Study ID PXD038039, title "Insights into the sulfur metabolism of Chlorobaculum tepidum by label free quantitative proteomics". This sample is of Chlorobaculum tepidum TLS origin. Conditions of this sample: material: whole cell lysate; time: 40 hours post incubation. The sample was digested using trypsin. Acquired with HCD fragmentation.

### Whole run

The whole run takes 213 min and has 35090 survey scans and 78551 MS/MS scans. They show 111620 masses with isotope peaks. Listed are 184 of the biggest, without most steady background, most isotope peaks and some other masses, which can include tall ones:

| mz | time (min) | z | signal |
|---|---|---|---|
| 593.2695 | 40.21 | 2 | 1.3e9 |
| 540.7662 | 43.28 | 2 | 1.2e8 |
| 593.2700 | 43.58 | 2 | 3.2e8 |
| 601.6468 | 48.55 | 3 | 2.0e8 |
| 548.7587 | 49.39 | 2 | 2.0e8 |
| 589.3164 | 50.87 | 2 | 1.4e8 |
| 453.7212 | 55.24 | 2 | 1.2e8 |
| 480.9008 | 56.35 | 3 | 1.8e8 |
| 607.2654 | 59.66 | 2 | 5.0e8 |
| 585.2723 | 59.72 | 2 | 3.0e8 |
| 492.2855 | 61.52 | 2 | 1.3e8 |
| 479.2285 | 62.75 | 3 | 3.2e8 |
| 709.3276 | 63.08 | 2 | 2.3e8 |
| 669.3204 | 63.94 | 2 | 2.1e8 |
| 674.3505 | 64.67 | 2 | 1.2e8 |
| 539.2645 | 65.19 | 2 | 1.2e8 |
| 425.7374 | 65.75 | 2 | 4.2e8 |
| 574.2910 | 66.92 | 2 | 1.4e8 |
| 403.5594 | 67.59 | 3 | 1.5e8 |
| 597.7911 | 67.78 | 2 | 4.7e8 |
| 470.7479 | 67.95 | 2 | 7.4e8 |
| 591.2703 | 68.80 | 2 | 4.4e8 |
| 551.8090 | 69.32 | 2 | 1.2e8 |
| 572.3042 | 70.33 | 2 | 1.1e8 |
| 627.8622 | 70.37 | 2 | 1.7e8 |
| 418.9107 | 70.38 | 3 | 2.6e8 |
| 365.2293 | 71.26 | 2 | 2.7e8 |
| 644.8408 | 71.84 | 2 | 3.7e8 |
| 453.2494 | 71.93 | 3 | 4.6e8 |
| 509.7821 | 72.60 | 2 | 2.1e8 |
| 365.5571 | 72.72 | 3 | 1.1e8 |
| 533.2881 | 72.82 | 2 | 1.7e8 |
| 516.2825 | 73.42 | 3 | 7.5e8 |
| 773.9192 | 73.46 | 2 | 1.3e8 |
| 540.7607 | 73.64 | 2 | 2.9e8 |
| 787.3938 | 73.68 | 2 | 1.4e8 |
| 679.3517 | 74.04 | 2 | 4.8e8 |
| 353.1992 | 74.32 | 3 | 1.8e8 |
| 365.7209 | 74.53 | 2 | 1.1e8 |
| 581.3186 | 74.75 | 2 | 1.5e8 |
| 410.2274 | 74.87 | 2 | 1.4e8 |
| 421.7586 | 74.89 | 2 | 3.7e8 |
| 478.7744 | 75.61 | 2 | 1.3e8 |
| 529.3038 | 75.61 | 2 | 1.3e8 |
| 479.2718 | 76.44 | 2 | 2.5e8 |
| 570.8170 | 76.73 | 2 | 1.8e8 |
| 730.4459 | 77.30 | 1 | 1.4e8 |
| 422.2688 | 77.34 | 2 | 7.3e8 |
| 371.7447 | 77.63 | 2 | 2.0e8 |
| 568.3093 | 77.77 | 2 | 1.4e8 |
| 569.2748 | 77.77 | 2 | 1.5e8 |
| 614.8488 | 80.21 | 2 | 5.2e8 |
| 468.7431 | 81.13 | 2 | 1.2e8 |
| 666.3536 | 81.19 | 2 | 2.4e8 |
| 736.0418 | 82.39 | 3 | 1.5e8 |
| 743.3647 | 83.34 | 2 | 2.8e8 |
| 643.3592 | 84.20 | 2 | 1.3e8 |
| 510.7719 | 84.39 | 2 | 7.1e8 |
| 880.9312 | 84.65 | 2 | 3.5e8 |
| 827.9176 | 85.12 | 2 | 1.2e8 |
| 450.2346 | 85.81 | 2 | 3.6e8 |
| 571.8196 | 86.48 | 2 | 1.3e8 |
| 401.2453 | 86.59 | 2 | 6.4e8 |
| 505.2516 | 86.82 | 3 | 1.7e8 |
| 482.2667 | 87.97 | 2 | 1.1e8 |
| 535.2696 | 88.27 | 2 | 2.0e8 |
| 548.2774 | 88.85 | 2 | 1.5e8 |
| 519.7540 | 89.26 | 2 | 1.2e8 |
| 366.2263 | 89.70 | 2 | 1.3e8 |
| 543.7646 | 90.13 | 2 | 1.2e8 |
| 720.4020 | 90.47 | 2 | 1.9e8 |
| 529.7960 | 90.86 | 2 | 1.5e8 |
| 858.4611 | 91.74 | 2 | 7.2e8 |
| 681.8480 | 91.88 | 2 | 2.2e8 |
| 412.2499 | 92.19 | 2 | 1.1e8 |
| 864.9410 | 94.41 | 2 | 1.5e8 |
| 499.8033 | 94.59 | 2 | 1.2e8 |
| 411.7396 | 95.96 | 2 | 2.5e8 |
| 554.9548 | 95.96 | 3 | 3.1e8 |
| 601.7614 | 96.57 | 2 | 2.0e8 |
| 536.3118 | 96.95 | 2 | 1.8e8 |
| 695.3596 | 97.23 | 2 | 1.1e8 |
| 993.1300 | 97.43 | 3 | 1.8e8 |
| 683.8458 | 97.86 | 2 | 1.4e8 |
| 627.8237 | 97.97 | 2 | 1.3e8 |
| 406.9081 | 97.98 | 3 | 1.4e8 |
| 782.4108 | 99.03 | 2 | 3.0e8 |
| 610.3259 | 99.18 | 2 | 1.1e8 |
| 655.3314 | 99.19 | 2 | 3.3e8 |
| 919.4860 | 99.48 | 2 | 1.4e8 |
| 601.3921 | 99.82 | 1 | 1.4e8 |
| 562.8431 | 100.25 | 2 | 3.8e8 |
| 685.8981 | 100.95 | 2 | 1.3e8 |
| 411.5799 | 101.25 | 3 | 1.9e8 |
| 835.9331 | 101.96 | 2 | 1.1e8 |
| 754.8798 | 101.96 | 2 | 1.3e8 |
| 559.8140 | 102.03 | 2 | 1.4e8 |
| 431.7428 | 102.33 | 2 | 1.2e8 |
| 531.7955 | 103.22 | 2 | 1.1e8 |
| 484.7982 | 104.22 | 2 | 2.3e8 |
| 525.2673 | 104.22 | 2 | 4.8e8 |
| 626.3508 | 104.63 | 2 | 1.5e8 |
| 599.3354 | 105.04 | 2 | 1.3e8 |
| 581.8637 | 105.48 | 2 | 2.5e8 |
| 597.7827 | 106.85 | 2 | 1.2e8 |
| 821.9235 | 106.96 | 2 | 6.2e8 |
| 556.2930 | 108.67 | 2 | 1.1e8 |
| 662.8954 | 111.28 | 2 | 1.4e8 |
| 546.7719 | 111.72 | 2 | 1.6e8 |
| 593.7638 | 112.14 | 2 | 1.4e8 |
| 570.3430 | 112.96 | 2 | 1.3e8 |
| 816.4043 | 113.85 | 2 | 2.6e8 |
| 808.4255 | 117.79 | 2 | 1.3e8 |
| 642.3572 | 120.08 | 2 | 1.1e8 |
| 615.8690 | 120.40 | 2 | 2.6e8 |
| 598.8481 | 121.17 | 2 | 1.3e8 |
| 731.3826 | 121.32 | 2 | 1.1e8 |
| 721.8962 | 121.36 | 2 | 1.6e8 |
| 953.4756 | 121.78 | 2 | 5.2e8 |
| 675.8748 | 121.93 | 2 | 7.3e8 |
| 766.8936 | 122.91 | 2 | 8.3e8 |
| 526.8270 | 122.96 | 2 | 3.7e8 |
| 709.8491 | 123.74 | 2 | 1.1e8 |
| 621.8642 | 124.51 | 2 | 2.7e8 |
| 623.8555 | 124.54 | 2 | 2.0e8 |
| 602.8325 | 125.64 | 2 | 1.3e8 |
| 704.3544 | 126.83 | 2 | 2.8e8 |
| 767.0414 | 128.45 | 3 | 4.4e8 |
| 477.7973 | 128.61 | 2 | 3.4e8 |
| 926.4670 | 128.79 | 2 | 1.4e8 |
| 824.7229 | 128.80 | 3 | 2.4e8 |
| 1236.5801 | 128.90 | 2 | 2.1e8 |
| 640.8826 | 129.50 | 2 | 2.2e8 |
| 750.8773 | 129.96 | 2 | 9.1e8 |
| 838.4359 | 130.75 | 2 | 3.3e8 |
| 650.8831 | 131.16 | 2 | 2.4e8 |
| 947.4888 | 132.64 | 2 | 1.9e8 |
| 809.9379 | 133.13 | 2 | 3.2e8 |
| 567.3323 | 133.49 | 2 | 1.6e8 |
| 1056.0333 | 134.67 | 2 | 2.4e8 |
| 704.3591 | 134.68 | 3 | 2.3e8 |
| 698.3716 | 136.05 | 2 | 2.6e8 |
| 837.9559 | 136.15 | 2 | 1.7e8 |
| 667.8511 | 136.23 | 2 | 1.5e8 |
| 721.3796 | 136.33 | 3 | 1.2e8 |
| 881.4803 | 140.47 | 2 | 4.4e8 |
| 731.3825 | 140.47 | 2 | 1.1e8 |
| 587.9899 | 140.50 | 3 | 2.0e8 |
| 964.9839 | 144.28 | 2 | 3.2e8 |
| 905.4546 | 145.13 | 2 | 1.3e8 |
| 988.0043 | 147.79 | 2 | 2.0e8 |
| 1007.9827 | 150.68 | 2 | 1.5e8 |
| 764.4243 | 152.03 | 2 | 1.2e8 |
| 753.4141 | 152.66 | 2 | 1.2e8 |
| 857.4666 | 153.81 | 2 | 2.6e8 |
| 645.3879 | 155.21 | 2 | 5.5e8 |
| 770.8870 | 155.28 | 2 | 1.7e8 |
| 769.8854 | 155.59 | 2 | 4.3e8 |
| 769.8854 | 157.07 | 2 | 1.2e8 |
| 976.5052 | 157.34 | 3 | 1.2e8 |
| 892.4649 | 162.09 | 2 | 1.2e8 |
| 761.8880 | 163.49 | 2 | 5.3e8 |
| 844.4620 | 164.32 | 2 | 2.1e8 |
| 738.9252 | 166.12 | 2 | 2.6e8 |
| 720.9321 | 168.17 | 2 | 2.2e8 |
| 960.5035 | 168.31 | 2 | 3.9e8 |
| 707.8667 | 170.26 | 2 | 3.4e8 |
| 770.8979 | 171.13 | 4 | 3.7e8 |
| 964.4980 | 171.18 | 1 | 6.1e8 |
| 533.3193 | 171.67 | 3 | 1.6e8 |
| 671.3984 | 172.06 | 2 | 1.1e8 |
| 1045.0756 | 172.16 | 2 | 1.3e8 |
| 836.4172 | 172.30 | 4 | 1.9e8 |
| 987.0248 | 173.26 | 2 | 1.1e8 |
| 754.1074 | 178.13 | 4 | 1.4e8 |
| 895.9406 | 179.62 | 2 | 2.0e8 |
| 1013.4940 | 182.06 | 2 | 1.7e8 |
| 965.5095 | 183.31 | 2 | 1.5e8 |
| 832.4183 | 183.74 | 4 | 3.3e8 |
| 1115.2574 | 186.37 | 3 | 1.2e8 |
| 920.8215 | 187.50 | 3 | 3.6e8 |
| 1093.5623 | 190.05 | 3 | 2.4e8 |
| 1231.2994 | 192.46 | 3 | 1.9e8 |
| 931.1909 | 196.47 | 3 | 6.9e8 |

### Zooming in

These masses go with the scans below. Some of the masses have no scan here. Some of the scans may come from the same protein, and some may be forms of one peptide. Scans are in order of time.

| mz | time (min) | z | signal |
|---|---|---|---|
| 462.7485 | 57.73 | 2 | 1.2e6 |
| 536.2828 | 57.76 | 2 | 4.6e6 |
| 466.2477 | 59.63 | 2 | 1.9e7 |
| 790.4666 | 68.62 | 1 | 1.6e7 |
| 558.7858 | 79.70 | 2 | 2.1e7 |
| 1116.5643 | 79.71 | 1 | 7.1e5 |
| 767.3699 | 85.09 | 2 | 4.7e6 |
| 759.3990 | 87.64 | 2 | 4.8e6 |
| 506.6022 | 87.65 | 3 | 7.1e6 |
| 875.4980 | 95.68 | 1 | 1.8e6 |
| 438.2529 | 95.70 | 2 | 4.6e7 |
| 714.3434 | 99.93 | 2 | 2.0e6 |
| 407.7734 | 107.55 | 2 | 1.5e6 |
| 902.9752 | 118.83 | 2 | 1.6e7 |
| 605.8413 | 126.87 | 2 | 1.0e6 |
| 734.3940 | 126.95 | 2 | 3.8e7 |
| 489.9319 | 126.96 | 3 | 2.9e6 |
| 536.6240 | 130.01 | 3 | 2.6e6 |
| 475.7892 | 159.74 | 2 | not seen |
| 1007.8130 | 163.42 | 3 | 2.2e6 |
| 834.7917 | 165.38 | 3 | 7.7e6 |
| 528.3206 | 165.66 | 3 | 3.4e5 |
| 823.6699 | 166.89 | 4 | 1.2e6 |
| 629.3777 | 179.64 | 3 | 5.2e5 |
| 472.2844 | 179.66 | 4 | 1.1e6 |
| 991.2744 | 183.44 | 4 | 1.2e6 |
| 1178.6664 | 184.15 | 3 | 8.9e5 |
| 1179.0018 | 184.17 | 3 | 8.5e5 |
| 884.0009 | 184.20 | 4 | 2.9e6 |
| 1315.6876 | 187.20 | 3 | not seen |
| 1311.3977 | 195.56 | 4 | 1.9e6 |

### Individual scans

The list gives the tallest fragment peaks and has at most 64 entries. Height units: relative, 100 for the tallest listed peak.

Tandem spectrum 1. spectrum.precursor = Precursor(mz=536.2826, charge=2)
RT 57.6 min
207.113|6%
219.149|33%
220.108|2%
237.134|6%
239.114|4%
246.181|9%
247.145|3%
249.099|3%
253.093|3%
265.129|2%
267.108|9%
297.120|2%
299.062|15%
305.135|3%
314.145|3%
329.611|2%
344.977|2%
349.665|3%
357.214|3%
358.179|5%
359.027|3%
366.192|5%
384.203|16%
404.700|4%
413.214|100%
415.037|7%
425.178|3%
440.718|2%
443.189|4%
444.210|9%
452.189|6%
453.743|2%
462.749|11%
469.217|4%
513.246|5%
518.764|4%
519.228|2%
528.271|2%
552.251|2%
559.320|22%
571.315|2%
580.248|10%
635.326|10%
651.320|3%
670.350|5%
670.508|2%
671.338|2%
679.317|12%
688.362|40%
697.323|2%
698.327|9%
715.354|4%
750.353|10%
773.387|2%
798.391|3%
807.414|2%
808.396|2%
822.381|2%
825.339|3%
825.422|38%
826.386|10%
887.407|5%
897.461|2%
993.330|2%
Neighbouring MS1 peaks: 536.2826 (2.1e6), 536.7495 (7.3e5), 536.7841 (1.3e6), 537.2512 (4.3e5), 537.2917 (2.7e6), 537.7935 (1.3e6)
Peak assignments:
219.149 a2
237.134 int(VH)
239.114 int(HE-28)
246.181 y2
247.145 b2
249.099 int(HE-18)
267.108 int(HE)
314.145 int(GQQ)
349.665 b6(2+)
357.214 y3-17
366.192 b3-18
384.203 b3
404.700 y7-17(2+)
413.214 y7(2+)
443.189 int(EGQQ)
452.189 int(HEGQ)
453.743 y8-18(2+)
462.749 y8(2+)
513.246 b4
552.251 b5-18
559.320 y5
670.350 y6-18
671.338 y6-17
688.362 y6
698.327 b6
798.391 a7
807.414 y7-18
808.396 y7-17
825.422 y7
826.386 b7
Leading candidate: FVHEGQQVK, near certain, 99%
Source protein: ABC-type export system, membrane fusion protein (CT0553, Q8KEX9)

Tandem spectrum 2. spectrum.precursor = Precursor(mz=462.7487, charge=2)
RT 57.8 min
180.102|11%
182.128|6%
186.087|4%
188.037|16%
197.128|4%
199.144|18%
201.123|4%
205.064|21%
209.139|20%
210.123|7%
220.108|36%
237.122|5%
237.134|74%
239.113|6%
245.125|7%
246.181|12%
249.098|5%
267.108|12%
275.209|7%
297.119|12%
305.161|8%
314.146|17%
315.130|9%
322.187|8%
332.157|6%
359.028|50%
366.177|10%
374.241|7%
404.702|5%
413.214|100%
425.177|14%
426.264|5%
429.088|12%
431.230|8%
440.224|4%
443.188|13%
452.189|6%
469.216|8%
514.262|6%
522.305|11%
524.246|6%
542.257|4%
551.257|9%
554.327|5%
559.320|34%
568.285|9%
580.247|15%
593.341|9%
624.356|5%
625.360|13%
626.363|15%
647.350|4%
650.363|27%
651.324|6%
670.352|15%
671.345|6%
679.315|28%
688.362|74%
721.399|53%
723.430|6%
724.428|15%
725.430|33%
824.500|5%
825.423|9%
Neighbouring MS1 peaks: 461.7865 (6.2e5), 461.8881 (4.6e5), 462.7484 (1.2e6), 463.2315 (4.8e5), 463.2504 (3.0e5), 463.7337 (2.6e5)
Relative to scan 1, this peptide measures about 147.07 Da lighter. The two peak together, so the shorter may have broken off the longer in the ion source. Shared peaks include that scan's y2, y5, y6, y7 and y7(2+). Shifted by that mass: scan 1's b3 to 237.134 (b2 here), b4 to 366.177 (b3 here), b6 to 551.257 (b5 here), b7 to 679.315 (b6 here).
Peak assignments:
186.087 int(GQ)
209.139 a2
237.134 b2
239.113 int(HE-28)
246.181 y2
249.098 int(HE-18)
267.108 int(HE)
297.119 int(EGQ-18)
314.146 int(GQQ)
315.130 int(EGQ)
366.177 b3
374.241 y3
404.702 y7-17(2+)
413.214 y7(2+)
443.188 int(EGQQ)
452.189 int(HEGQ)
551.257 b5
559.320 y5
651.324 a6
670.352 y6-18
679.315 b6
688.362 y6
825.423 y7
Leading candidate: VHEGQQVK, near certain, 98%
Source protein: ABC-type export system, membrane fusion protein (CT0553, Q8KEX9)

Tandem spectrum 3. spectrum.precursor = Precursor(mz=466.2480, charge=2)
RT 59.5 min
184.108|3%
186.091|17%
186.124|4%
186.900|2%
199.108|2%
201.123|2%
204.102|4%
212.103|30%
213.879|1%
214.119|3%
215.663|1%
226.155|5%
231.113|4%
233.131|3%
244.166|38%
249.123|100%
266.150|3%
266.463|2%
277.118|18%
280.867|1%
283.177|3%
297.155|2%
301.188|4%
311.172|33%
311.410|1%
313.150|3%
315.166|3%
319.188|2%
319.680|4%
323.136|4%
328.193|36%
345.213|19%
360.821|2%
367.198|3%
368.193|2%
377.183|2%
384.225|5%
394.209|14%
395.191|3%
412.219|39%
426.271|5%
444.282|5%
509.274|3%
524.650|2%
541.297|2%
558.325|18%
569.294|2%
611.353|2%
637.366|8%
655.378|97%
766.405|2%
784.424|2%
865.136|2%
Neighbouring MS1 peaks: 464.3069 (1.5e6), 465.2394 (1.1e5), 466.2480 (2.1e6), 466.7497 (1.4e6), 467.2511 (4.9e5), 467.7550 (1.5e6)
Peak assignments:
184.108 int(PN-28)
186.124 int(NV-28)
199.108 int(TP)
201.123 int(VT)
212.103 int(PN)
214.119 int(NV)
226.155 y2-18
244.166 y2
249.123 a2
277.118 b2
297.155 int(NVT-18)
311.172 int(PNV)
315.166 int(NVT)
319.188 y6-18(2+)
319.680 y6-17(2+)
328.193 y6(2+)
345.213 y3
412.219 int(PNVT)
426.271 y4-18
444.282 y4
509.274 int(PNVTP)
541.297 y5-17
558.325 y5
637.366 y6-18
655.378 y6
766.405 y7-18
784.424 y7
Leading candidate: FEPNVTPK, near certain, 99%
Source protein: ABC-type export system, membrane fusion protein (CT0553, Q8KEX9)

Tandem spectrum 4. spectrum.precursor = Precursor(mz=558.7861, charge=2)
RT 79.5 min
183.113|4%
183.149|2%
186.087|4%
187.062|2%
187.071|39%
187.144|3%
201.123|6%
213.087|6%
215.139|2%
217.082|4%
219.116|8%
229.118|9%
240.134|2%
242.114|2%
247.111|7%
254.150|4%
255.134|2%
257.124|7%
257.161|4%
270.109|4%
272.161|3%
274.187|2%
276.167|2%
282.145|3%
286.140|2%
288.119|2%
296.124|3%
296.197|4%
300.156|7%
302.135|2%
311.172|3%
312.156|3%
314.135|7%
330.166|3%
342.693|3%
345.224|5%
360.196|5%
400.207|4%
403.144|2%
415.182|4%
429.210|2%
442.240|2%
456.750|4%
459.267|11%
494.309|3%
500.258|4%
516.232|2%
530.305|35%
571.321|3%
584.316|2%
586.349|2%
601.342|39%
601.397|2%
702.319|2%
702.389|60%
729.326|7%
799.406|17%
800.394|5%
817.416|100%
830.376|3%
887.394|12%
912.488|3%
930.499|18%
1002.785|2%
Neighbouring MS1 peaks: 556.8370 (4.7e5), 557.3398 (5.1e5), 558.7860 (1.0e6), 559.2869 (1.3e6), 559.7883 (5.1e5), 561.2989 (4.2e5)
Peak assignments:
186.087 int(AN)
187.071 b2
201.123 int(LD-28)
217.082 int(DT)
229.118 int(LD)
257.124 int(AAN)
257.161 y2-17
270.109 int(DTA-18)
272.161 a3
274.187 y2
282.145 b3-18
288.119 int(DTA)
300.156 b3
312.156 int(LDT-18)
330.166 int(LDT)
342.693 y7-18(2+)
345.224 y3
400.207 y8-18(2+)
415.182 b4
442.240 y4-17
456.750 y9-18(2+)
459.267 y4
516.232 b5
530.305 y5
584.316 y6-17
601.342 y6
702.389 y7
799.406 y8-18
800.394 y8-17
817.416 y8
912.488 y9-18
930.499 y9
Leading candidate: DALDTAANAVR, near certain, 99%
Source protein: ABC-type export system, membrane fusion protein (CT0553, Q8KEX9)
Probably mixed in: M[Oxidation]VLPDTLGTGGDSHTR, charge 3, m/z 558.27; its peaks: b2 247.111, y2 276.167, b3 360.196, y4 500.258, y7 729.326, y8 830.376, y9 887.394

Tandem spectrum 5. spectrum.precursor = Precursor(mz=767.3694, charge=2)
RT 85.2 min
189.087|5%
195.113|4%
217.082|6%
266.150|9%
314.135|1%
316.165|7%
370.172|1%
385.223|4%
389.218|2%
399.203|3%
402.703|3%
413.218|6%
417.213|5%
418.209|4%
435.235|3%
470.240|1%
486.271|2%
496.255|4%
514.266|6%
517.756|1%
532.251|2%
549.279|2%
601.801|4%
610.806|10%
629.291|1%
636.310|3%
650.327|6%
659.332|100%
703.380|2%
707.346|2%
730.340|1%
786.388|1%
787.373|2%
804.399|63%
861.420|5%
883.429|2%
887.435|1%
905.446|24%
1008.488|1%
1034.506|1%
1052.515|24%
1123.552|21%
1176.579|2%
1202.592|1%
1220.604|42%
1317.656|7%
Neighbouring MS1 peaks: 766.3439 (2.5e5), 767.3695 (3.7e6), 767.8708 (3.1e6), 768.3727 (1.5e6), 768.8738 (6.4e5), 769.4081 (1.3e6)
Peak assignments:
189.087 a2
195.113 int(PP)
217.082 b2
266.150 int(PPA)
314.135 b3
316.165 int(PAF)
370.172 int(PASN)
402.703 y7(2+)
413.218 int(PPAF)
417.213 int(PAFT)
418.209 y3-17
435.235 y3
514.266 int(PPAFT)
517.756 y9-18(2+)
532.251 y4-17
549.279 y4
601.801 y11-18(2+)
610.806 y11(2+)
629.291 b6
636.310 y5
650.327 y12-18(2+)
659.332 y12(2+)
707.346 y6
730.340 b7
786.388 y7-18
787.373 y7-17
804.399 y7
887.435 y8-18
905.446 y8
1034.506 y9-18
1052.515 y9
1123.552 y10
1202.592 y11-18
1220.604 y11
1317.656 y12
Leading candidate: SEPPAFTPASNPYR, near certain, 99%
Source protein: ABC-type export system, membrane fusion protein (CT0553, Q8KEX9)

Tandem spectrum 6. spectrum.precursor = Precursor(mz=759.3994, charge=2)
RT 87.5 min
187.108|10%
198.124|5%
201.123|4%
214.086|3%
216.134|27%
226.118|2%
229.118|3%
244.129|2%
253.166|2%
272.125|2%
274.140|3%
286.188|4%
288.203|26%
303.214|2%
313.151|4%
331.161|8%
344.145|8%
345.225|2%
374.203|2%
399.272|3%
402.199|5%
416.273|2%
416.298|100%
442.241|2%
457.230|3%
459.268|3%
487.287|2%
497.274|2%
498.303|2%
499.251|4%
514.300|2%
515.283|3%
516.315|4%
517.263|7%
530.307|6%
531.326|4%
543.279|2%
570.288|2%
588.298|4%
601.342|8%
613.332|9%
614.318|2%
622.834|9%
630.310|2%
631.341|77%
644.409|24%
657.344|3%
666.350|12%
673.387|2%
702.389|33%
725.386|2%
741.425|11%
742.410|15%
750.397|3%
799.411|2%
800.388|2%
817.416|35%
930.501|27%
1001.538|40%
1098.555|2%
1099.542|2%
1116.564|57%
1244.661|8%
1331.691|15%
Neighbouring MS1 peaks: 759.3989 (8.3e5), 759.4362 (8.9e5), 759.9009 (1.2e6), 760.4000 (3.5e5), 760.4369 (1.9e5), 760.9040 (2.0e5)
Against scan 4, the neutral mass is about 401.23 Da heavier. Recurring here: that scan's y3, y4, y5, y6, y7, y8 and y9. Shifted by that mass: that scan's b2 to 588.298 (b6 here).
Peak assignments:
187.108 b2
198.124 int(SK-18)
201.123 int(LD-28)
216.134 int(SK)
229.118 int(LD)
244.129 int(KD)
274.140 b3
313.151 int(SKD-18)
331.161 int(SKD)
345.225 y3
402.199 int(SKDA)
442.241 y4-17
459.268 y4
499.251 b5-18
517.263 b5
530.307 y5
570.288 b6-18
588.298 b6
601.342 y6
614.318 y12-17(2+)
622.834 y12(2+)
657.344 y13-18(2+)
666.350 y13(2+)
702.389 y7
750.397 p-18(2+)
799.411 y8-18
800.388 y8-17
817.416 y8
930.501 y9
1001.538 y10
1098.555 y11-18
1099.542 y11-17
1116.564 y11
1244.661 y12
1331.691 y13
Leading candidate: SVSKDALDTAANAVR, near certain, 99%
Source protein: ABC-type export system, membrane fusion protein (CT0553, Q8KEX9)

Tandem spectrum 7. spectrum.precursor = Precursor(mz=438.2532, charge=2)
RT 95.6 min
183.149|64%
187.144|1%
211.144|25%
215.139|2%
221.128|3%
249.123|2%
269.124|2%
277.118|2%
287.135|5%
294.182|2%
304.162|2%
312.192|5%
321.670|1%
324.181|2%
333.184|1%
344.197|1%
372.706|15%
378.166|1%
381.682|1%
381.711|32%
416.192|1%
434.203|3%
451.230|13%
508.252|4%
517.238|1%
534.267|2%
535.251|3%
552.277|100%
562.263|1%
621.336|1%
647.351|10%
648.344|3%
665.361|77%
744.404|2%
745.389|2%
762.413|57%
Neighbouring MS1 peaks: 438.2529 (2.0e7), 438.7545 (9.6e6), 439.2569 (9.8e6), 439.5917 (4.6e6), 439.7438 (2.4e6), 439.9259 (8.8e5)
Peak assignments:
183.149 a2
187.144 int(LT-28)
211.144 b2
215.139 int(LT)
221.128 int(TF-28)
249.123 int(TF)
277.118 int(FE)
287.135 y2-17
294.182 int(PLT-18)
304.162 y2
312.192 int(PLT)
324.181 y5-18(2+)
333.184 y5(2+)
372.706 y6-18(2+)
378.166 int(TFE)
381.711 y6(2+)
434.203 y3-17
451.230 y3
534.267 y4-18
535.251 y4-17
552.277 y4
647.351 y5-18
665.361 y5
744.404 y6-18
745.389 y6-17
762.413 y6
Leading candidate: IPLTFER, near certain, 99%
Source protein: ABC-type export system, membrane fusion protein (CT0553, Q8KEX9)

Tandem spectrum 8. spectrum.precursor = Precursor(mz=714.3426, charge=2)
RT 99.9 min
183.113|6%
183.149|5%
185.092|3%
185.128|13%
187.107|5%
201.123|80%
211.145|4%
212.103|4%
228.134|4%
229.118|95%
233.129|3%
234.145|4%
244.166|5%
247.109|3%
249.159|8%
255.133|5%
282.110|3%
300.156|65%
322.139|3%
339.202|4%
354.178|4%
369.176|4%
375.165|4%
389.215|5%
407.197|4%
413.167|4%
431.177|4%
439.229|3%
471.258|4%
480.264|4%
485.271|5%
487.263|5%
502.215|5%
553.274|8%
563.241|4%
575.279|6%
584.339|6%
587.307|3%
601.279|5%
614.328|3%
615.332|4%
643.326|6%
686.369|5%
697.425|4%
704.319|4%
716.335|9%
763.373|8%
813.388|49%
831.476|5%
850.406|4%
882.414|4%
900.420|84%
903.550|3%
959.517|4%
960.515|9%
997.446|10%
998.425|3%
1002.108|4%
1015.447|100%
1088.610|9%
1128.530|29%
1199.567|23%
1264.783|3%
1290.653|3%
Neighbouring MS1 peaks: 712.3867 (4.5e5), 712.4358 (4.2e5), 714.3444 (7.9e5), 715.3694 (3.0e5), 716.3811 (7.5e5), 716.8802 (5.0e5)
Peak assignments:
185.092 int(SP)
185.128 int(LA)
201.123 a2
229.118 b2
300.156 b3
375.165 int(PYN)
407.197 y6(2+)
439.229 y3
553.274 y4
716.335 y5
813.388 y6
882.414 y7-18
900.420 y7
998.425 y8-17
1015.447 y8
1128.530 y9
1199.567 y10
Leading candidate: DLAIDSPYNTYR, near certain, 99%
Source protein: Endolytic murein transglycosylase (mltG, Q8KAE0)

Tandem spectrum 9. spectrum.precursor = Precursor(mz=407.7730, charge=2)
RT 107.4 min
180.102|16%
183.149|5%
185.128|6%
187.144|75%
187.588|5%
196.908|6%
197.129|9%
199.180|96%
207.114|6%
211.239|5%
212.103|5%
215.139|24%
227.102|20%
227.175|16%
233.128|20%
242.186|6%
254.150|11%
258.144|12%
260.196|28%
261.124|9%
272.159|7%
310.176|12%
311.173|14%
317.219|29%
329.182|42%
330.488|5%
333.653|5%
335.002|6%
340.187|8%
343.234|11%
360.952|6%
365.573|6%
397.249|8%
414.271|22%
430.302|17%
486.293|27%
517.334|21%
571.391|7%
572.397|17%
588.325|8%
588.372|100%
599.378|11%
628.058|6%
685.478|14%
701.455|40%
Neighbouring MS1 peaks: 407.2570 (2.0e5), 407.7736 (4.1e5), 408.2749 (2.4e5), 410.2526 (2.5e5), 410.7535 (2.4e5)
Peak assignments:
185.128 int(LA)
199.180 a2
227.175 b2
242.186 y2-18
254.150 int(LAS-18)
258.144 int(SLG)
260.196 y2
272.159 int(LAS)
317.219 y3
329.182 int(ASLG)
430.302 y4
517.334 y5
588.372 y6
701.455 y7
Leading candidate: LLASLGIK, near certain, 99%
Source protein: Endolytic murein transglycosylase (mltG, Q8KAE0)

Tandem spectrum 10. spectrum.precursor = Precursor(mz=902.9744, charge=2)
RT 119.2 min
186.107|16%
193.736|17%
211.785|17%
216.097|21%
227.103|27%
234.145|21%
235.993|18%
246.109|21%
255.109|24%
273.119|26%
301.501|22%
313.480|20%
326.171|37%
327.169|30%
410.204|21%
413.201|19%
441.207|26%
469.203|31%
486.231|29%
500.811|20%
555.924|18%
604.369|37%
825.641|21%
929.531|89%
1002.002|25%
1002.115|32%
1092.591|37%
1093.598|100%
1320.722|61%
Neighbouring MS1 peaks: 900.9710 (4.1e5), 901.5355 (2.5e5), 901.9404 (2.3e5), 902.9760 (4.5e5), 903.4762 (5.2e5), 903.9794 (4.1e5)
Peak assignments:
246.109 int(SGT)
255.109 b3-18
273.119 b3
326.171 int(PEV)
413.201 int(PEVS)
469.203 b5-17
486.231 b5
604.369 y6
929.531 y9
1092.591 y10
Leading candidate: NGTNVNIYPEVSGTVLK, very likely, 90%
Source protein: ABC-type export system, membrane fusion protein (CT0553, Q8KEX9)

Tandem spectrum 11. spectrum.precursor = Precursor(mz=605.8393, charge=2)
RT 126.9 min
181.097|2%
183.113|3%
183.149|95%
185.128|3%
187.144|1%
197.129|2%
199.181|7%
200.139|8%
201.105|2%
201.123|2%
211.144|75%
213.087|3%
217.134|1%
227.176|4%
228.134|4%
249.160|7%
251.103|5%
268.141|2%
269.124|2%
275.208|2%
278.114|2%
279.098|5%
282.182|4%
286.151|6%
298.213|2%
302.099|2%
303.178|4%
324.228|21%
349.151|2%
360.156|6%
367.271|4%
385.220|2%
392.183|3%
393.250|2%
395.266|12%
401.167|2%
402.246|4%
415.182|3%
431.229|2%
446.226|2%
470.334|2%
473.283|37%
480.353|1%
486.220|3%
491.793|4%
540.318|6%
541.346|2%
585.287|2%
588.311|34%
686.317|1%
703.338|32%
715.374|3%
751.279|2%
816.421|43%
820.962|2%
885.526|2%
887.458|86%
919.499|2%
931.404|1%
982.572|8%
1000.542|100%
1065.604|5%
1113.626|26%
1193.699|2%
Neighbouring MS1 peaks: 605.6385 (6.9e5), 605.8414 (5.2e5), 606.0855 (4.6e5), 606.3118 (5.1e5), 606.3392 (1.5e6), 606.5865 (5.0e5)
Peak assignments:
183.149 a2
185.128 int(LA)
199.181 int(LL-28)
200.139 int(VQ-28)
211.144 b2
227.176 int(LL)
228.134 int(VQ)
286.151 y2-17
298.213 int(LLA)
302.099 int(DDA)
303.178 y2
324.228 b3
367.271 a4
385.220 y3-17
395.266 b4
401.167 int(DDAV)
402.246 y3
415.182 int(ALDD)
473.283 y4
588.311 y5
686.317 y6-17
703.338 y6
816.421 y7
887.458 y8
1000.542 y9
1113.626 y10
Leading candidate: PLLALDDAVQR, very likely, 90%
Source protein: ABC-type export system, membrane fusion protein (CT0553, Q8KEX9)

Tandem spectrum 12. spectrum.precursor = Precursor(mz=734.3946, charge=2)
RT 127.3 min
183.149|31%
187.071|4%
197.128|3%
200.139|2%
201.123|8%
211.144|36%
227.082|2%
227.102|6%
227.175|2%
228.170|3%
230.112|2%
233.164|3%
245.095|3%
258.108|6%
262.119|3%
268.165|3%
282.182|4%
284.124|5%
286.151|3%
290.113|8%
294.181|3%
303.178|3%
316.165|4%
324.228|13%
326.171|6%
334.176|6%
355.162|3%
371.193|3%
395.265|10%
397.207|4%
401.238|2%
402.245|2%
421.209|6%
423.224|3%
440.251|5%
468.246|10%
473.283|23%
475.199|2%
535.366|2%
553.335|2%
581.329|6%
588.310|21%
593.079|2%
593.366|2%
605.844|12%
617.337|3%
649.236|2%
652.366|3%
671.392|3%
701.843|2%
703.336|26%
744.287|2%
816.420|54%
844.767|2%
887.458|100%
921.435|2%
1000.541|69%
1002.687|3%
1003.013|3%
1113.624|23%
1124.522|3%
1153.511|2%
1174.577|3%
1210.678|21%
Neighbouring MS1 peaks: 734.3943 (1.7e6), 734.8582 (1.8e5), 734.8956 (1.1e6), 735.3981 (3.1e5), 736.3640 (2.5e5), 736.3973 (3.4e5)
Relative to scan 11, this peptide measures about 257.11 Da heavier. Shared peaks include that scan's y3, y4, y5, y6, y7, y8, y9 and y10. Moved by the same mass: scan 11's b2 to 468.246 (b5 here), b3 to 581.329 (b6 here), b4 to 652.366 (b7 here).
Peak assignments:
183.149 int(PL-28)
187.071 int(GE)
211.144 int(PL)
227.102 int(EP)
227.175 int(LL)
230.112 a3
258.108 b3
284.124 int(GEP)
286.151 y2-17
303.178 y2
324.228 int(PLL)
355.162 b4
395.265 int(PLLA)
397.207 int(GEPL)
402.245 y3
440.251 a5
468.246 b5
473.283 y4
553.335 a6
581.329 b6
588.310 y5
605.844 y11(2+)
652.366 b7
703.336 y6
816.420 y7
887.458 y8
1000.541 y9
1113.624 y10
1210.678 y11
Leading candidate: AGEPLLALDDAVQR, near certain, 99%
Source protein: ABC-type export system, membrane fusion protein (CT0553, Q8KEX9)

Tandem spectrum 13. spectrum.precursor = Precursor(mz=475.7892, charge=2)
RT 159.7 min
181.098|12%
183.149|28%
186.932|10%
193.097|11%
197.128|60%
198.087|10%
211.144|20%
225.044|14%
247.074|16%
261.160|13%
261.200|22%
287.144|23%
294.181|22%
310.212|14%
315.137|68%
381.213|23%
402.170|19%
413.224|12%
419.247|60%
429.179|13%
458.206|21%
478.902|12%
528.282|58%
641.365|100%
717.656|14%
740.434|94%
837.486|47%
Peak assignments:
183.149 a2
197.128 int(PV)
211.144 b2
261.160 int(IF)
294.181 y2
310.212 b3
381.213 y3
419.247 y7(2+)
528.282 y4
641.365 y5
740.434 y6
837.486 y7
Leading candidate: LPVIFSFK, near certain, 99%
Source protein: ABC-type export system, membrane fusion protein (CT0553, Q8KEX9)

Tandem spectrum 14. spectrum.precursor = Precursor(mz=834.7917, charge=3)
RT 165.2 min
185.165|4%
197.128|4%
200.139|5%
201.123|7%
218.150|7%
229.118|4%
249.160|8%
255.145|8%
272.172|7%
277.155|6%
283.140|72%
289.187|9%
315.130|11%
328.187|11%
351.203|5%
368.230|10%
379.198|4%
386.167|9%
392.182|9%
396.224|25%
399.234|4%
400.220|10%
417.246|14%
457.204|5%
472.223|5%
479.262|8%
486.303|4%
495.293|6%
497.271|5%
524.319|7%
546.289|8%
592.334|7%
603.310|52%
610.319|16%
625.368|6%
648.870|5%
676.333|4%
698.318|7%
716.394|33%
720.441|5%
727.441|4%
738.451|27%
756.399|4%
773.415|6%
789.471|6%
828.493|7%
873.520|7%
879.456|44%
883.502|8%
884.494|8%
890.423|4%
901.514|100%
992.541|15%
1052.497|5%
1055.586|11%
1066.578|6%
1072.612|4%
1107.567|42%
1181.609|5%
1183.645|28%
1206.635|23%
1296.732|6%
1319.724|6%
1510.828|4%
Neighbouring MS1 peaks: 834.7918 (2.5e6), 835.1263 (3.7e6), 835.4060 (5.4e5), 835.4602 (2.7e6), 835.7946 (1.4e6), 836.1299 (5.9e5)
Peak assignments:
200.139 y2-18
201.123 y2-17
218.150 y2
229.118 int(DI)
249.160 int(LY-28)
277.155 int(LY)
283.140 int(PAN)
289.187 y3
315.130 int(GEQ)
328.187 int(LVD)
386.167 int(GEQA)
392.182 int(DIY)
396.224 int(PANL)
399.234 y4-18
400.220 y4-17
417.246 y4
495.293 int(PGQLV)
497.271 int(PANLT)
524.319 b5
546.289 y5
603.310 y6
610.319 int(PGQLVD)
625.368 b6
648.870 b12(2+)
716.394 y7
720.441 b7-18
738.451 b7
873.520 a8
879.456 y8
883.502 b8-18
884.494 b8-17
901.514 b8
992.541 y9
1055.586 b10
1107.567 y10
1183.645 b11
1206.635 y11
1296.732 b12
1319.724 y12
1510.828 b14
Leading candidate: KPANLTLYPGQLVDIYIGEQAAK, near certain, 99%
Source protein: ABC-type export system, membrane fusion protein (CT0553, Q8KEX9)
Probably mixed in: M[Oxidation]PAGVPEFQIFPSMSDYNKDNYGPIHIPR, charge 4, m/z 834.90; its peaks: y2 272.172, b5 472.223, b7 698.318, y7 789.471, y9 1066.578, y10 1181.609

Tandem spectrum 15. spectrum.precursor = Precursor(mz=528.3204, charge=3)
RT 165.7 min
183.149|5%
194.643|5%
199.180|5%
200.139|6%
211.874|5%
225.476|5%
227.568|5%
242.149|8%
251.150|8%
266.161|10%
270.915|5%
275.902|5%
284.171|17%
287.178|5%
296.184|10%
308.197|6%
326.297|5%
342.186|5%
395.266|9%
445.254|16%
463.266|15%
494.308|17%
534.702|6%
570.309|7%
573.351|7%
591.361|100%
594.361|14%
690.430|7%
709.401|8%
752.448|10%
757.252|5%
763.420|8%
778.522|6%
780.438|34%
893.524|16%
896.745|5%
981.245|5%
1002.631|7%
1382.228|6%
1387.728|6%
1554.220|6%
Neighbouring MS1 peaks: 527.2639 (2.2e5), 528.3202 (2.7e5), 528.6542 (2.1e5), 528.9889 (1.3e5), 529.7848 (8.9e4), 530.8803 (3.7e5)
Peak assignments:
242.149 int(GAL)
251.150 int(LH)
266.161 y2-18
284.171 y2
296.184 y5(2+)
308.197 int(PPL)
395.266 int(PLLA)
445.254 int(PPLH)
494.308 y4
591.361 y5
690.430 y6
709.401 b7
752.448 a8
780.438 b8
893.524 b9
Leading candidate: WPLLAAGALVPPLHK, very likely, 90%
Source protein: Endolytic murein transglycosylase (mltG, Q8KAE0)

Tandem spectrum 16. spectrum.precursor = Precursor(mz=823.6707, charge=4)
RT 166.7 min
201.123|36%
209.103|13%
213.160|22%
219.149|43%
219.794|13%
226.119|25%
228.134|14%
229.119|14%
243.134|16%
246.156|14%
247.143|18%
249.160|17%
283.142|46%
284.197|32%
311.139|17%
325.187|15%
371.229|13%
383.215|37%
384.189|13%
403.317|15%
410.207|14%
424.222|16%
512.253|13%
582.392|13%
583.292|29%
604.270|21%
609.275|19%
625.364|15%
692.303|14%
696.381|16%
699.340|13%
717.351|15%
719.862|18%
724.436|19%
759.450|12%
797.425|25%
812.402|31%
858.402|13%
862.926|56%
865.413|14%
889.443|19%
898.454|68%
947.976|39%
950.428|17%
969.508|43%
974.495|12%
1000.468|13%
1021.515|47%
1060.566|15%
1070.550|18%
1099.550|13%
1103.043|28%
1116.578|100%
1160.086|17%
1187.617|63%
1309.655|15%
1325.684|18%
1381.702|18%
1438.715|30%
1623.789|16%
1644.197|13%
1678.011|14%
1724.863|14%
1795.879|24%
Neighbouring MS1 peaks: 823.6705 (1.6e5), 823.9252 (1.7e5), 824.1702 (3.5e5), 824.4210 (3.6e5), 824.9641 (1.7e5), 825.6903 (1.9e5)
Peak assignments:
201.123 int(LS)
209.103 int(HA)
213.160 int(VL)
219.149 int(FV-28)
246.156 y2
247.143 int(FV)
283.142 y5-18(2+)
284.197 b3
311.139 int(YF)
371.229 b4
383.215 y3
384.189 int(PANT)
410.207 int(YFV)
424.222 int(LYF)
512.253 y4
583.292 y5
604.270 int(PANTGY)
696.381 y6
719.862 y14(2+)
797.425 y7
812.402 y16(2+)
862.926 y17(2+)
889.443 y18-18(2+)
898.454 y18(2+)
947.976 y19(2+)
969.508 y9
974.495 b10
1021.515 y20(2+)
1070.550 b11-17
1099.550 y10-17
1103.043 y21(2+)
1116.578 y10
1187.617 y11
1381.702 y13
1438.715 y14
1623.789 y16
1795.879 y18
Leading candidate: AVLSPANTGYLYFVATGQGGHAFATTLAEHAR, near certain, 99%
Source protein: Endolytic murein transglycosylase (mltG, Q8KAE0)

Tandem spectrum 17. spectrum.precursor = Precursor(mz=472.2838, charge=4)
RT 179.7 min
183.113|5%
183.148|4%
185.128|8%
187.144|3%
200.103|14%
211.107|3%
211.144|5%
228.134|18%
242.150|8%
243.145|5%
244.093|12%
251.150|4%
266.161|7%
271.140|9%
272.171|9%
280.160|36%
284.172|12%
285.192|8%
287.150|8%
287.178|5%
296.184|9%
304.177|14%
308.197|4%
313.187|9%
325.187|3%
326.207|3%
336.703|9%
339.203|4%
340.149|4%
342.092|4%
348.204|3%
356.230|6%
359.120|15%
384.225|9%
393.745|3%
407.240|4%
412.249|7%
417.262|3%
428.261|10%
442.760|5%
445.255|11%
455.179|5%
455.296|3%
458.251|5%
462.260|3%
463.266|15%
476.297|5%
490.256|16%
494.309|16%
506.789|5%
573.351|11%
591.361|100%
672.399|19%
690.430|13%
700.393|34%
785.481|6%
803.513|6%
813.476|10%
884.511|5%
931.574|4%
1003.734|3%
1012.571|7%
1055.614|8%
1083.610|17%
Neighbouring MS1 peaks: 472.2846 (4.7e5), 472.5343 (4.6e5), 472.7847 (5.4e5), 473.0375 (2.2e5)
Relative to scan 15, this peptide measures about 303.17 Da heavier. Shared peaks include scan 15's y2, y4, y5, y5(2+) and y6. Shifted by that mass: that scan's b7 to 1012.571 (b9 here), b8 to 1083.610 (b10 here).
Peak assignments:
183.148 int(PL-28)
185.128 int(LA)
200.103 int(AAG)
211.144 int(PL)
242.150 int(GAL)
251.150 int(LH)
266.161 y2-18
271.140 int(AAGA)
284.172 y2
287.150 b2-17
296.184 y5(2+)
304.177 b2
308.197 int(PPL)
313.187 int(LAAG)
348.204 int(PLH)
393.745 y7-17(2+)
407.240 b6(2+)
442.760 b7(2+)
445.255 int(PPLH)
462.260 a3
476.297 y4-18
490.256 b3
494.309 y4
506.789 b9(2+)
591.361 y5
672.399 a5
690.430 y6
700.393 b5
785.481 a6
803.513 y7
813.476 b6
884.511 b7
931.574 y9
1012.571 b9
1055.614 a10
1083.610 b10
Leading candidate: FRWPLLAAGALVPPLHK, near certain, 99%
Source protein: Endolytic murein transglycosylase (mltG, Q8KAE0)

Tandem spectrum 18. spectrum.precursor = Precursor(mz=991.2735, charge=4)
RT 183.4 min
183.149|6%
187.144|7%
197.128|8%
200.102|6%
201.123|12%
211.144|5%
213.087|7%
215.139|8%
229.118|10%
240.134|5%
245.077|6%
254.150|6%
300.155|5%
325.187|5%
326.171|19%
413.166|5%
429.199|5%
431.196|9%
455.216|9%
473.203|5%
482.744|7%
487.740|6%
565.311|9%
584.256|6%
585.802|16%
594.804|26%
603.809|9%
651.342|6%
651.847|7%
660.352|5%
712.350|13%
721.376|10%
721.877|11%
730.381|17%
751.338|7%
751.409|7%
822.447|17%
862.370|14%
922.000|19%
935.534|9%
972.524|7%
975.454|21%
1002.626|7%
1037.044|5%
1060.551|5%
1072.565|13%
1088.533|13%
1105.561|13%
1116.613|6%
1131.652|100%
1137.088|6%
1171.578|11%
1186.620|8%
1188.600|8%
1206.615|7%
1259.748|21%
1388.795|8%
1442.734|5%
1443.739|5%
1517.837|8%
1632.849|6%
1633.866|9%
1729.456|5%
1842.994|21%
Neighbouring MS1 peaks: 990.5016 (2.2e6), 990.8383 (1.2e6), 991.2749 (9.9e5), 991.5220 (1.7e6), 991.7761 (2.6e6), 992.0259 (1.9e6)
Peak assignments:
183.149 int(PL-28)
187.144 int(LT-28)
197.128 int(PV)
200.102 b2
201.123 int(SI)
211.144 int(PL)
215.139 int(LT)
229.118 int(LD)
245.077 int(DE)
300.155 int(VEA)
326.171 int(PLD)
429.199 int(VEAE)
431.196 b8-18(2+)
455.216 int(PLDE)
487.740 b9-18(2+)
565.311 y4
584.256 int(PLDEE)
594.804 b11-18(2+)
603.809 b11(2+)
651.342 b12-18(2+)
651.847 b12-18(2+) M+1
660.352 b12(2+)
712.350 int(PLDEEK)
730.381 b14-18(2+)
751.338 b7
751.409 y6
822.447 y7
862.370 b8-17
922.000 y16(2+)
935.534 y8
972.524 y17(2+)
975.454 b9-17
1037.044 y18(2+)
1060.551 b20(2+)
1072.565 y19(2+)
1088.533 b10-17
1105.561 b10
1131.652 y10
1137.088 y20(2+)
1186.620 y21(2+)
1188.600 b11-18
1206.615 b11
1259.748 y11
1388.795 y12
1517.837 y13
1632.849 y14
1633.866 y14 M+1
1842.994 y16
Leading candidate: QAGLDEHQLLTLASIVEAETPLDEEKPVIASVYLNR, near certain, 99%
Source protein: Endolytic murein transglycosylase (mltG, Q8KAE0)

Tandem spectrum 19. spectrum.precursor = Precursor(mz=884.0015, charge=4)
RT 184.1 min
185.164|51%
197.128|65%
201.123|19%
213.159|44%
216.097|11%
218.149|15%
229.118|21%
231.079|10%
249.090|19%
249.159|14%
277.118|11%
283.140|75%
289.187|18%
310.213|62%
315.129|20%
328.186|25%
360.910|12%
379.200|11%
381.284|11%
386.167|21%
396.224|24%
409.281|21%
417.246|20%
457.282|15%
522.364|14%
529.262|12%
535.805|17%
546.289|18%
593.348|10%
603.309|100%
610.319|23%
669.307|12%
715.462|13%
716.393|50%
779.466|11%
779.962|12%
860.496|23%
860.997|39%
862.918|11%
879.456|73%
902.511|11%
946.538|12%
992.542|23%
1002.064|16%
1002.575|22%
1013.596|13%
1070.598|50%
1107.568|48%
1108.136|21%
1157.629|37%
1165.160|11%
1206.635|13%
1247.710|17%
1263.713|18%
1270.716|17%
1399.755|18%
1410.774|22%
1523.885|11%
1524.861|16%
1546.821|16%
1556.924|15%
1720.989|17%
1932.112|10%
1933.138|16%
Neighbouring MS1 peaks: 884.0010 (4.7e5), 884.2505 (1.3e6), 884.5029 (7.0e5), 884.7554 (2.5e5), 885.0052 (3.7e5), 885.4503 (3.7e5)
Compared with scan 14, this peptide measures about 1030.62 Da heavier. Shared peaks include that scan's y4, y5, y6, y7, y8, y9, y10 and y11.
Peak assignments:
185.164 a2
197.128 int(PV)
201.123 y2-17
213.159 b2
218.149 y2
229.118 int(DI)
283.140 int(PAN)
289.187 y3
310.213 b3
315.129 int(GEQ)
328.186 int(LVD)
381.284 a4
386.167 int(GEQA)
396.224 int(PANL)
409.281 b4
417.246 y4
457.282 int(PVIF)
522.364 b5
529.262 y5-17
546.289 y5
603.309 y6
610.319 int(PGQLVD)
716.393 y7
879.456 y8
992.542 y9
1107.568 y10
1206.635 y11
Leading candidate: VLPVIFSFKKPANLTLYPGQLVDIYIGEQAAK, very likely, 90%
Source protein: ABC-type export system, membrane fusion protein (CT0553, Q8KEX9)
Probably mixed in: M[Oxidation]TGSSLLDDGKPVDELDSLFELSPEEWLLRK, charge 4, m/z 884.69; its peaks: b2 249.090, y5 715.462, y8 1070.598, y9 1157.629, y10 1270.716, y11 1399.755, y12 1546.821

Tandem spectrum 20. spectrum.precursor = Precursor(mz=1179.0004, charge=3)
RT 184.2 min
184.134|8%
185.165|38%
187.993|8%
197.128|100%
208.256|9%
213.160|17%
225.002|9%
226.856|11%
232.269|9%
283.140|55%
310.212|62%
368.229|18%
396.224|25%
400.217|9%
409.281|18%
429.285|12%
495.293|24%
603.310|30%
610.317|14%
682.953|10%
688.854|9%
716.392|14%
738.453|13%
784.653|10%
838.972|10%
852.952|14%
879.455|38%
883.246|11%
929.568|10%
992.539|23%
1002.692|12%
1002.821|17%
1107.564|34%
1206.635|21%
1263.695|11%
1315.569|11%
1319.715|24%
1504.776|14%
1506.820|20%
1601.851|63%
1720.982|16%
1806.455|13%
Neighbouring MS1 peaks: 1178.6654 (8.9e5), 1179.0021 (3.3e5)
Peak assignments:
185.165 a2
197.128 int(PV)
213.160 b2
283.140 int(PAN)
310.212 b3
396.224 int(PANL)
400.217 y4-17
409.281 b4
495.293 int(PGQLV)
603.310 y6
610.317 int(PGQLVD)
716.392 y7
738.453 b7-18
879.455 y8
992.539 y9
1107.564 y10
1206.635 y11
1319.715 y12
1601.851 y15
Leading candidate: VLPVIFSFKKPANLTLYPGQLVDIYIGEQAAK picked at isotope +2, likely, 80%; VLPVIFSFKKPAN[Deamidated]LTLYPGQLVDIYIGEQAAK picked at isotope +1, long shot, 5%
Either deamidation, or the instrument picked a heavier isotope.
Source protein: ABC-type export system, membrane fusion protein (CT0553, Q8KEX9)

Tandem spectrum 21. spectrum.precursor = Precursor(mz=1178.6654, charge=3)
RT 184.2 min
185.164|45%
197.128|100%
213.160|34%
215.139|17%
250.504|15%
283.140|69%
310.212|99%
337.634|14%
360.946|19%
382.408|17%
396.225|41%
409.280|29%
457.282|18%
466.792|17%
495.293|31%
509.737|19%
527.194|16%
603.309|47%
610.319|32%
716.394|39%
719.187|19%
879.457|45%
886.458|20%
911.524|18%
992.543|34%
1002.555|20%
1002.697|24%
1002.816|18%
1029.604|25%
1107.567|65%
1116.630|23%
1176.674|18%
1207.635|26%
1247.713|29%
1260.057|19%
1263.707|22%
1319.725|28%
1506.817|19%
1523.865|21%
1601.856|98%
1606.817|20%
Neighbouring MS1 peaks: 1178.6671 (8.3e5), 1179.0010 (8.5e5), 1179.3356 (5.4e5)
Peak assignments:
185.164 a2
197.128 int(PV)
213.160 b2
215.139 int(LT)
283.140 int(PAN)
310.212 b3
396.225 int(PANL)
409.280 b4
457.282 int(PVIF)
495.293 int(PGQLV)
603.309 y6
610.319 int(PGQLVD)
716.394 y7
879.457 y8
992.543 y9
1107.567 y10
1319.725 y12
1601.856 y15
Leading candidate: VLPVIFSFKKPANLTLYPGQLVDIYIGEQAAK picked at isotope +1, likely, 80%; VLPVIFSFKKPAN[Deamidated]LTLYPGQLVDIYIGEQAAK, long shot, 10%
Either deamidation, or the instrument picked a heavier isotope.
Source protein: ABC-type export system, membrane fusion protein (CT0553, Q8KEX9)

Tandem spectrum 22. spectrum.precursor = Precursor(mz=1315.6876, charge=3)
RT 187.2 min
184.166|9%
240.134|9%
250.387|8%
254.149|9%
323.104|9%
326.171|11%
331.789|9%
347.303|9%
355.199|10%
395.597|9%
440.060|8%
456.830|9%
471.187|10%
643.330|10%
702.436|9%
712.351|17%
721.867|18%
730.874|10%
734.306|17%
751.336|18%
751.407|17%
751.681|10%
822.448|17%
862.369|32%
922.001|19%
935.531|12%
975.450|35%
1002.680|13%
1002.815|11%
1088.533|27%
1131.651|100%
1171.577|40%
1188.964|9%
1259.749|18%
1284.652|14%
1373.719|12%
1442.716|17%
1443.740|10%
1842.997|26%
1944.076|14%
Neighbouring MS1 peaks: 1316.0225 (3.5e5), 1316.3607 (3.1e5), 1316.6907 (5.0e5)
Compared with scan 18, the neutral mass is about 17.02 Da lighter. Recurring here: scan 18's y6, y7, y8, y10, y11, y16 and y16(2+). Shifted by that mass: that scan's b7 to 734.306, b10 to 1088.533.
Peak assignments:
326.171 int(PLD)
355.199 int(EKP)
643.330 b12-17(2+)
712.351 int(PLDEEK)
721.867 b14-18(2+)
730.874 b14(2+)
734.306 b7
751.407 y6
822.448 y7
862.369 b8
922.001 y16(2+)
935.531 y8
975.450 b9
1088.533 b10
1131.651 y10
1171.577 b11-18
1259.749 y11
1284.652 b12-18
1373.719 b13
1442.716 b14-18
1842.997 y16
Leading candidate: [Gln->pyro-Glu]-QAGLDEHQLLTLASIVEAETPLDEEKPVIASVYLNR, very likely, 90%
Source protein: Endolytic murein transglycosylase (mltG, Q8KAE0)

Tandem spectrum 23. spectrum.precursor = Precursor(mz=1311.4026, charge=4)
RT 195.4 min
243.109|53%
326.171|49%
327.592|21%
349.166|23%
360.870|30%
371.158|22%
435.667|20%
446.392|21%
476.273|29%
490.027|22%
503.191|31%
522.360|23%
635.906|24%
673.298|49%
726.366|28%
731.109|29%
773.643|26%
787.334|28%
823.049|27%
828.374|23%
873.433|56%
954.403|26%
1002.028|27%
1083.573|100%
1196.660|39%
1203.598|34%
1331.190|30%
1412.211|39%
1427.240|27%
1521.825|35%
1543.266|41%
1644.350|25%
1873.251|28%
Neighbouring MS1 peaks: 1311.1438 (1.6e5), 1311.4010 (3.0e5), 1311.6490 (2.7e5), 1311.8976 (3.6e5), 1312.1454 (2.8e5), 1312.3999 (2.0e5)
Peak assignments: no ion series assigned
Leading candidate: unidentified

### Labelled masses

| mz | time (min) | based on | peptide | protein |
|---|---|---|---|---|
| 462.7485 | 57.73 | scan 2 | VHEGQQVK | ABC-type export system, membrane fusion protein (Q8KEX9) |
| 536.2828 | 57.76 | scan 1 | FVHEGQQVK | ABC-type export system, membrane fusion protein (Q8KEX9) |
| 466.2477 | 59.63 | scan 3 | FEPNVTPK | ABC-type export system, membrane fusion protein (Q8KEX9) |
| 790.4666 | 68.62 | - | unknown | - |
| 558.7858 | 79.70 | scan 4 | DALDTAANAVR | ABC-type export system, membrane fusion protein (Q8KEX9) |
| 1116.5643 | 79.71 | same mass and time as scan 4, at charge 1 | DALDTAANAVR | ABC-type export system, membrane fusion protein (Q8KEX9) |
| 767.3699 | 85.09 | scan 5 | SEPPAFTPASNPYR | ABC-type export system, membrane fusion protein (Q8KEX9) |
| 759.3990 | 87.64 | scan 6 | SVSKDALDTAANAVR | ABC-type export system, membrane fusion protein (Q8KEX9) |
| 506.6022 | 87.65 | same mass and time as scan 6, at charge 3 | SVSKDALDTAANAVR | ABC-type export system, membrane fusion protein (Q8KEX9) |
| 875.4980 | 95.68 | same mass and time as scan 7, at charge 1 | IPLTFER | ABC-type export system, membrane fusion protein (Q8KEX9) |
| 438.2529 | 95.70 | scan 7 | IPLTFER | ABC-type export system, membrane fusion protein (Q8KEX9) |
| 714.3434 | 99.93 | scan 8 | DLAIDSPYNTYR | mltG |
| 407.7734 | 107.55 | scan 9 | LLASLGIK | mltG |
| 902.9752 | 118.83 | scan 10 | NGTNVNIYPEVSGTVLK | ABC-type export system, membrane fusion protein (Q8KEX9) |
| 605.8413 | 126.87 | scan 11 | PLLALDDAVQR | ABC-type export system, membrane fusion protein (Q8KEX9) |
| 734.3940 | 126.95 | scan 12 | AGEPLLALDDAVQR | ABC-type export system, membrane fusion protein (Q8KEX9) |
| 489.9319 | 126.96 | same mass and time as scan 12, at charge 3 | AGEPLLALDDAVQR | ABC-type export system, membrane fusion protein (Q8KEX9) |
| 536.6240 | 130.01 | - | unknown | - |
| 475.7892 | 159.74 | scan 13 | LPVIFSFK | ABC-type export system, membrane fusion protein (Q8KEX9) |
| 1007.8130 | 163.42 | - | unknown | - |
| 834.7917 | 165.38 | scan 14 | KPANLTLYPGQLVDIYIGEQAAK | ABC-type export system, membrane fusion protein (Q8KEX9) |
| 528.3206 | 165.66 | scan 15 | WPLLAAGALVPPLHK | mltG |
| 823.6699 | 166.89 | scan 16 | AVLSPANTGYLYFVATGQGGHAFATTLAEHAR | mltG |
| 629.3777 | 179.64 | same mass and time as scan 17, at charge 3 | FRWPLLAAGALVPPLHK | mltG |
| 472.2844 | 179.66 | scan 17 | FRWPLLAAGALVPPLHK | mltG |
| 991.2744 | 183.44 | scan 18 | QAGLDEHQLLTLASIVEAETPLDEEKPVIASVYLNR | mltG |
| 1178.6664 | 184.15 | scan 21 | VLPVIFSFKKPANLTLYPGQLVDIYIGEQAAK picked at isotope +1 (uncertain) | ABC-type export system, membrane fusion protein (Q8KEX9) |
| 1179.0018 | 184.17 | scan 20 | VLPVIFSFKKPANLTLYPGQLVDIYIGEQAAK picked at isotope +2 (uncertain) | ABC-type export system, membrane fusion protein (Q8KEX9) |
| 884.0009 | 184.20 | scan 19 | VLPVIFSFKKPANLTLYPGQLVDIYIGEQAAK | ABC-type export system, membrane fusion protein (Q8KEX9) |
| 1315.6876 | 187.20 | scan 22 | [Gln->pyro-Glu]-QAGLDEHQLLTLASIVEAETPLDEEKPVIASVYLNR | mltG |
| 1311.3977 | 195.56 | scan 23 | unknown | - |

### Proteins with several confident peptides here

- Scans 1, 2, 3, 4, 5, 6, 7, 10, 11, 12, 13, 14, 19, 20 and 21: 13 peptides of ABC-type export system, membrane fusion protein (CT0553, Q8KEX9). These scans cover residues 30-43, 58-74, 76-98, 135-149, 252-266 and 281-312 of its 314 residues.
- Scans 8, 9, 15, 16, 17, 18 and 22: 6 peptides of Endolytic murein transglycosylase (mltG, Q8KAE0). These scans cover residues 68-84, 150-157, 203-238, 266-277 and 296-327 of its 348 residues.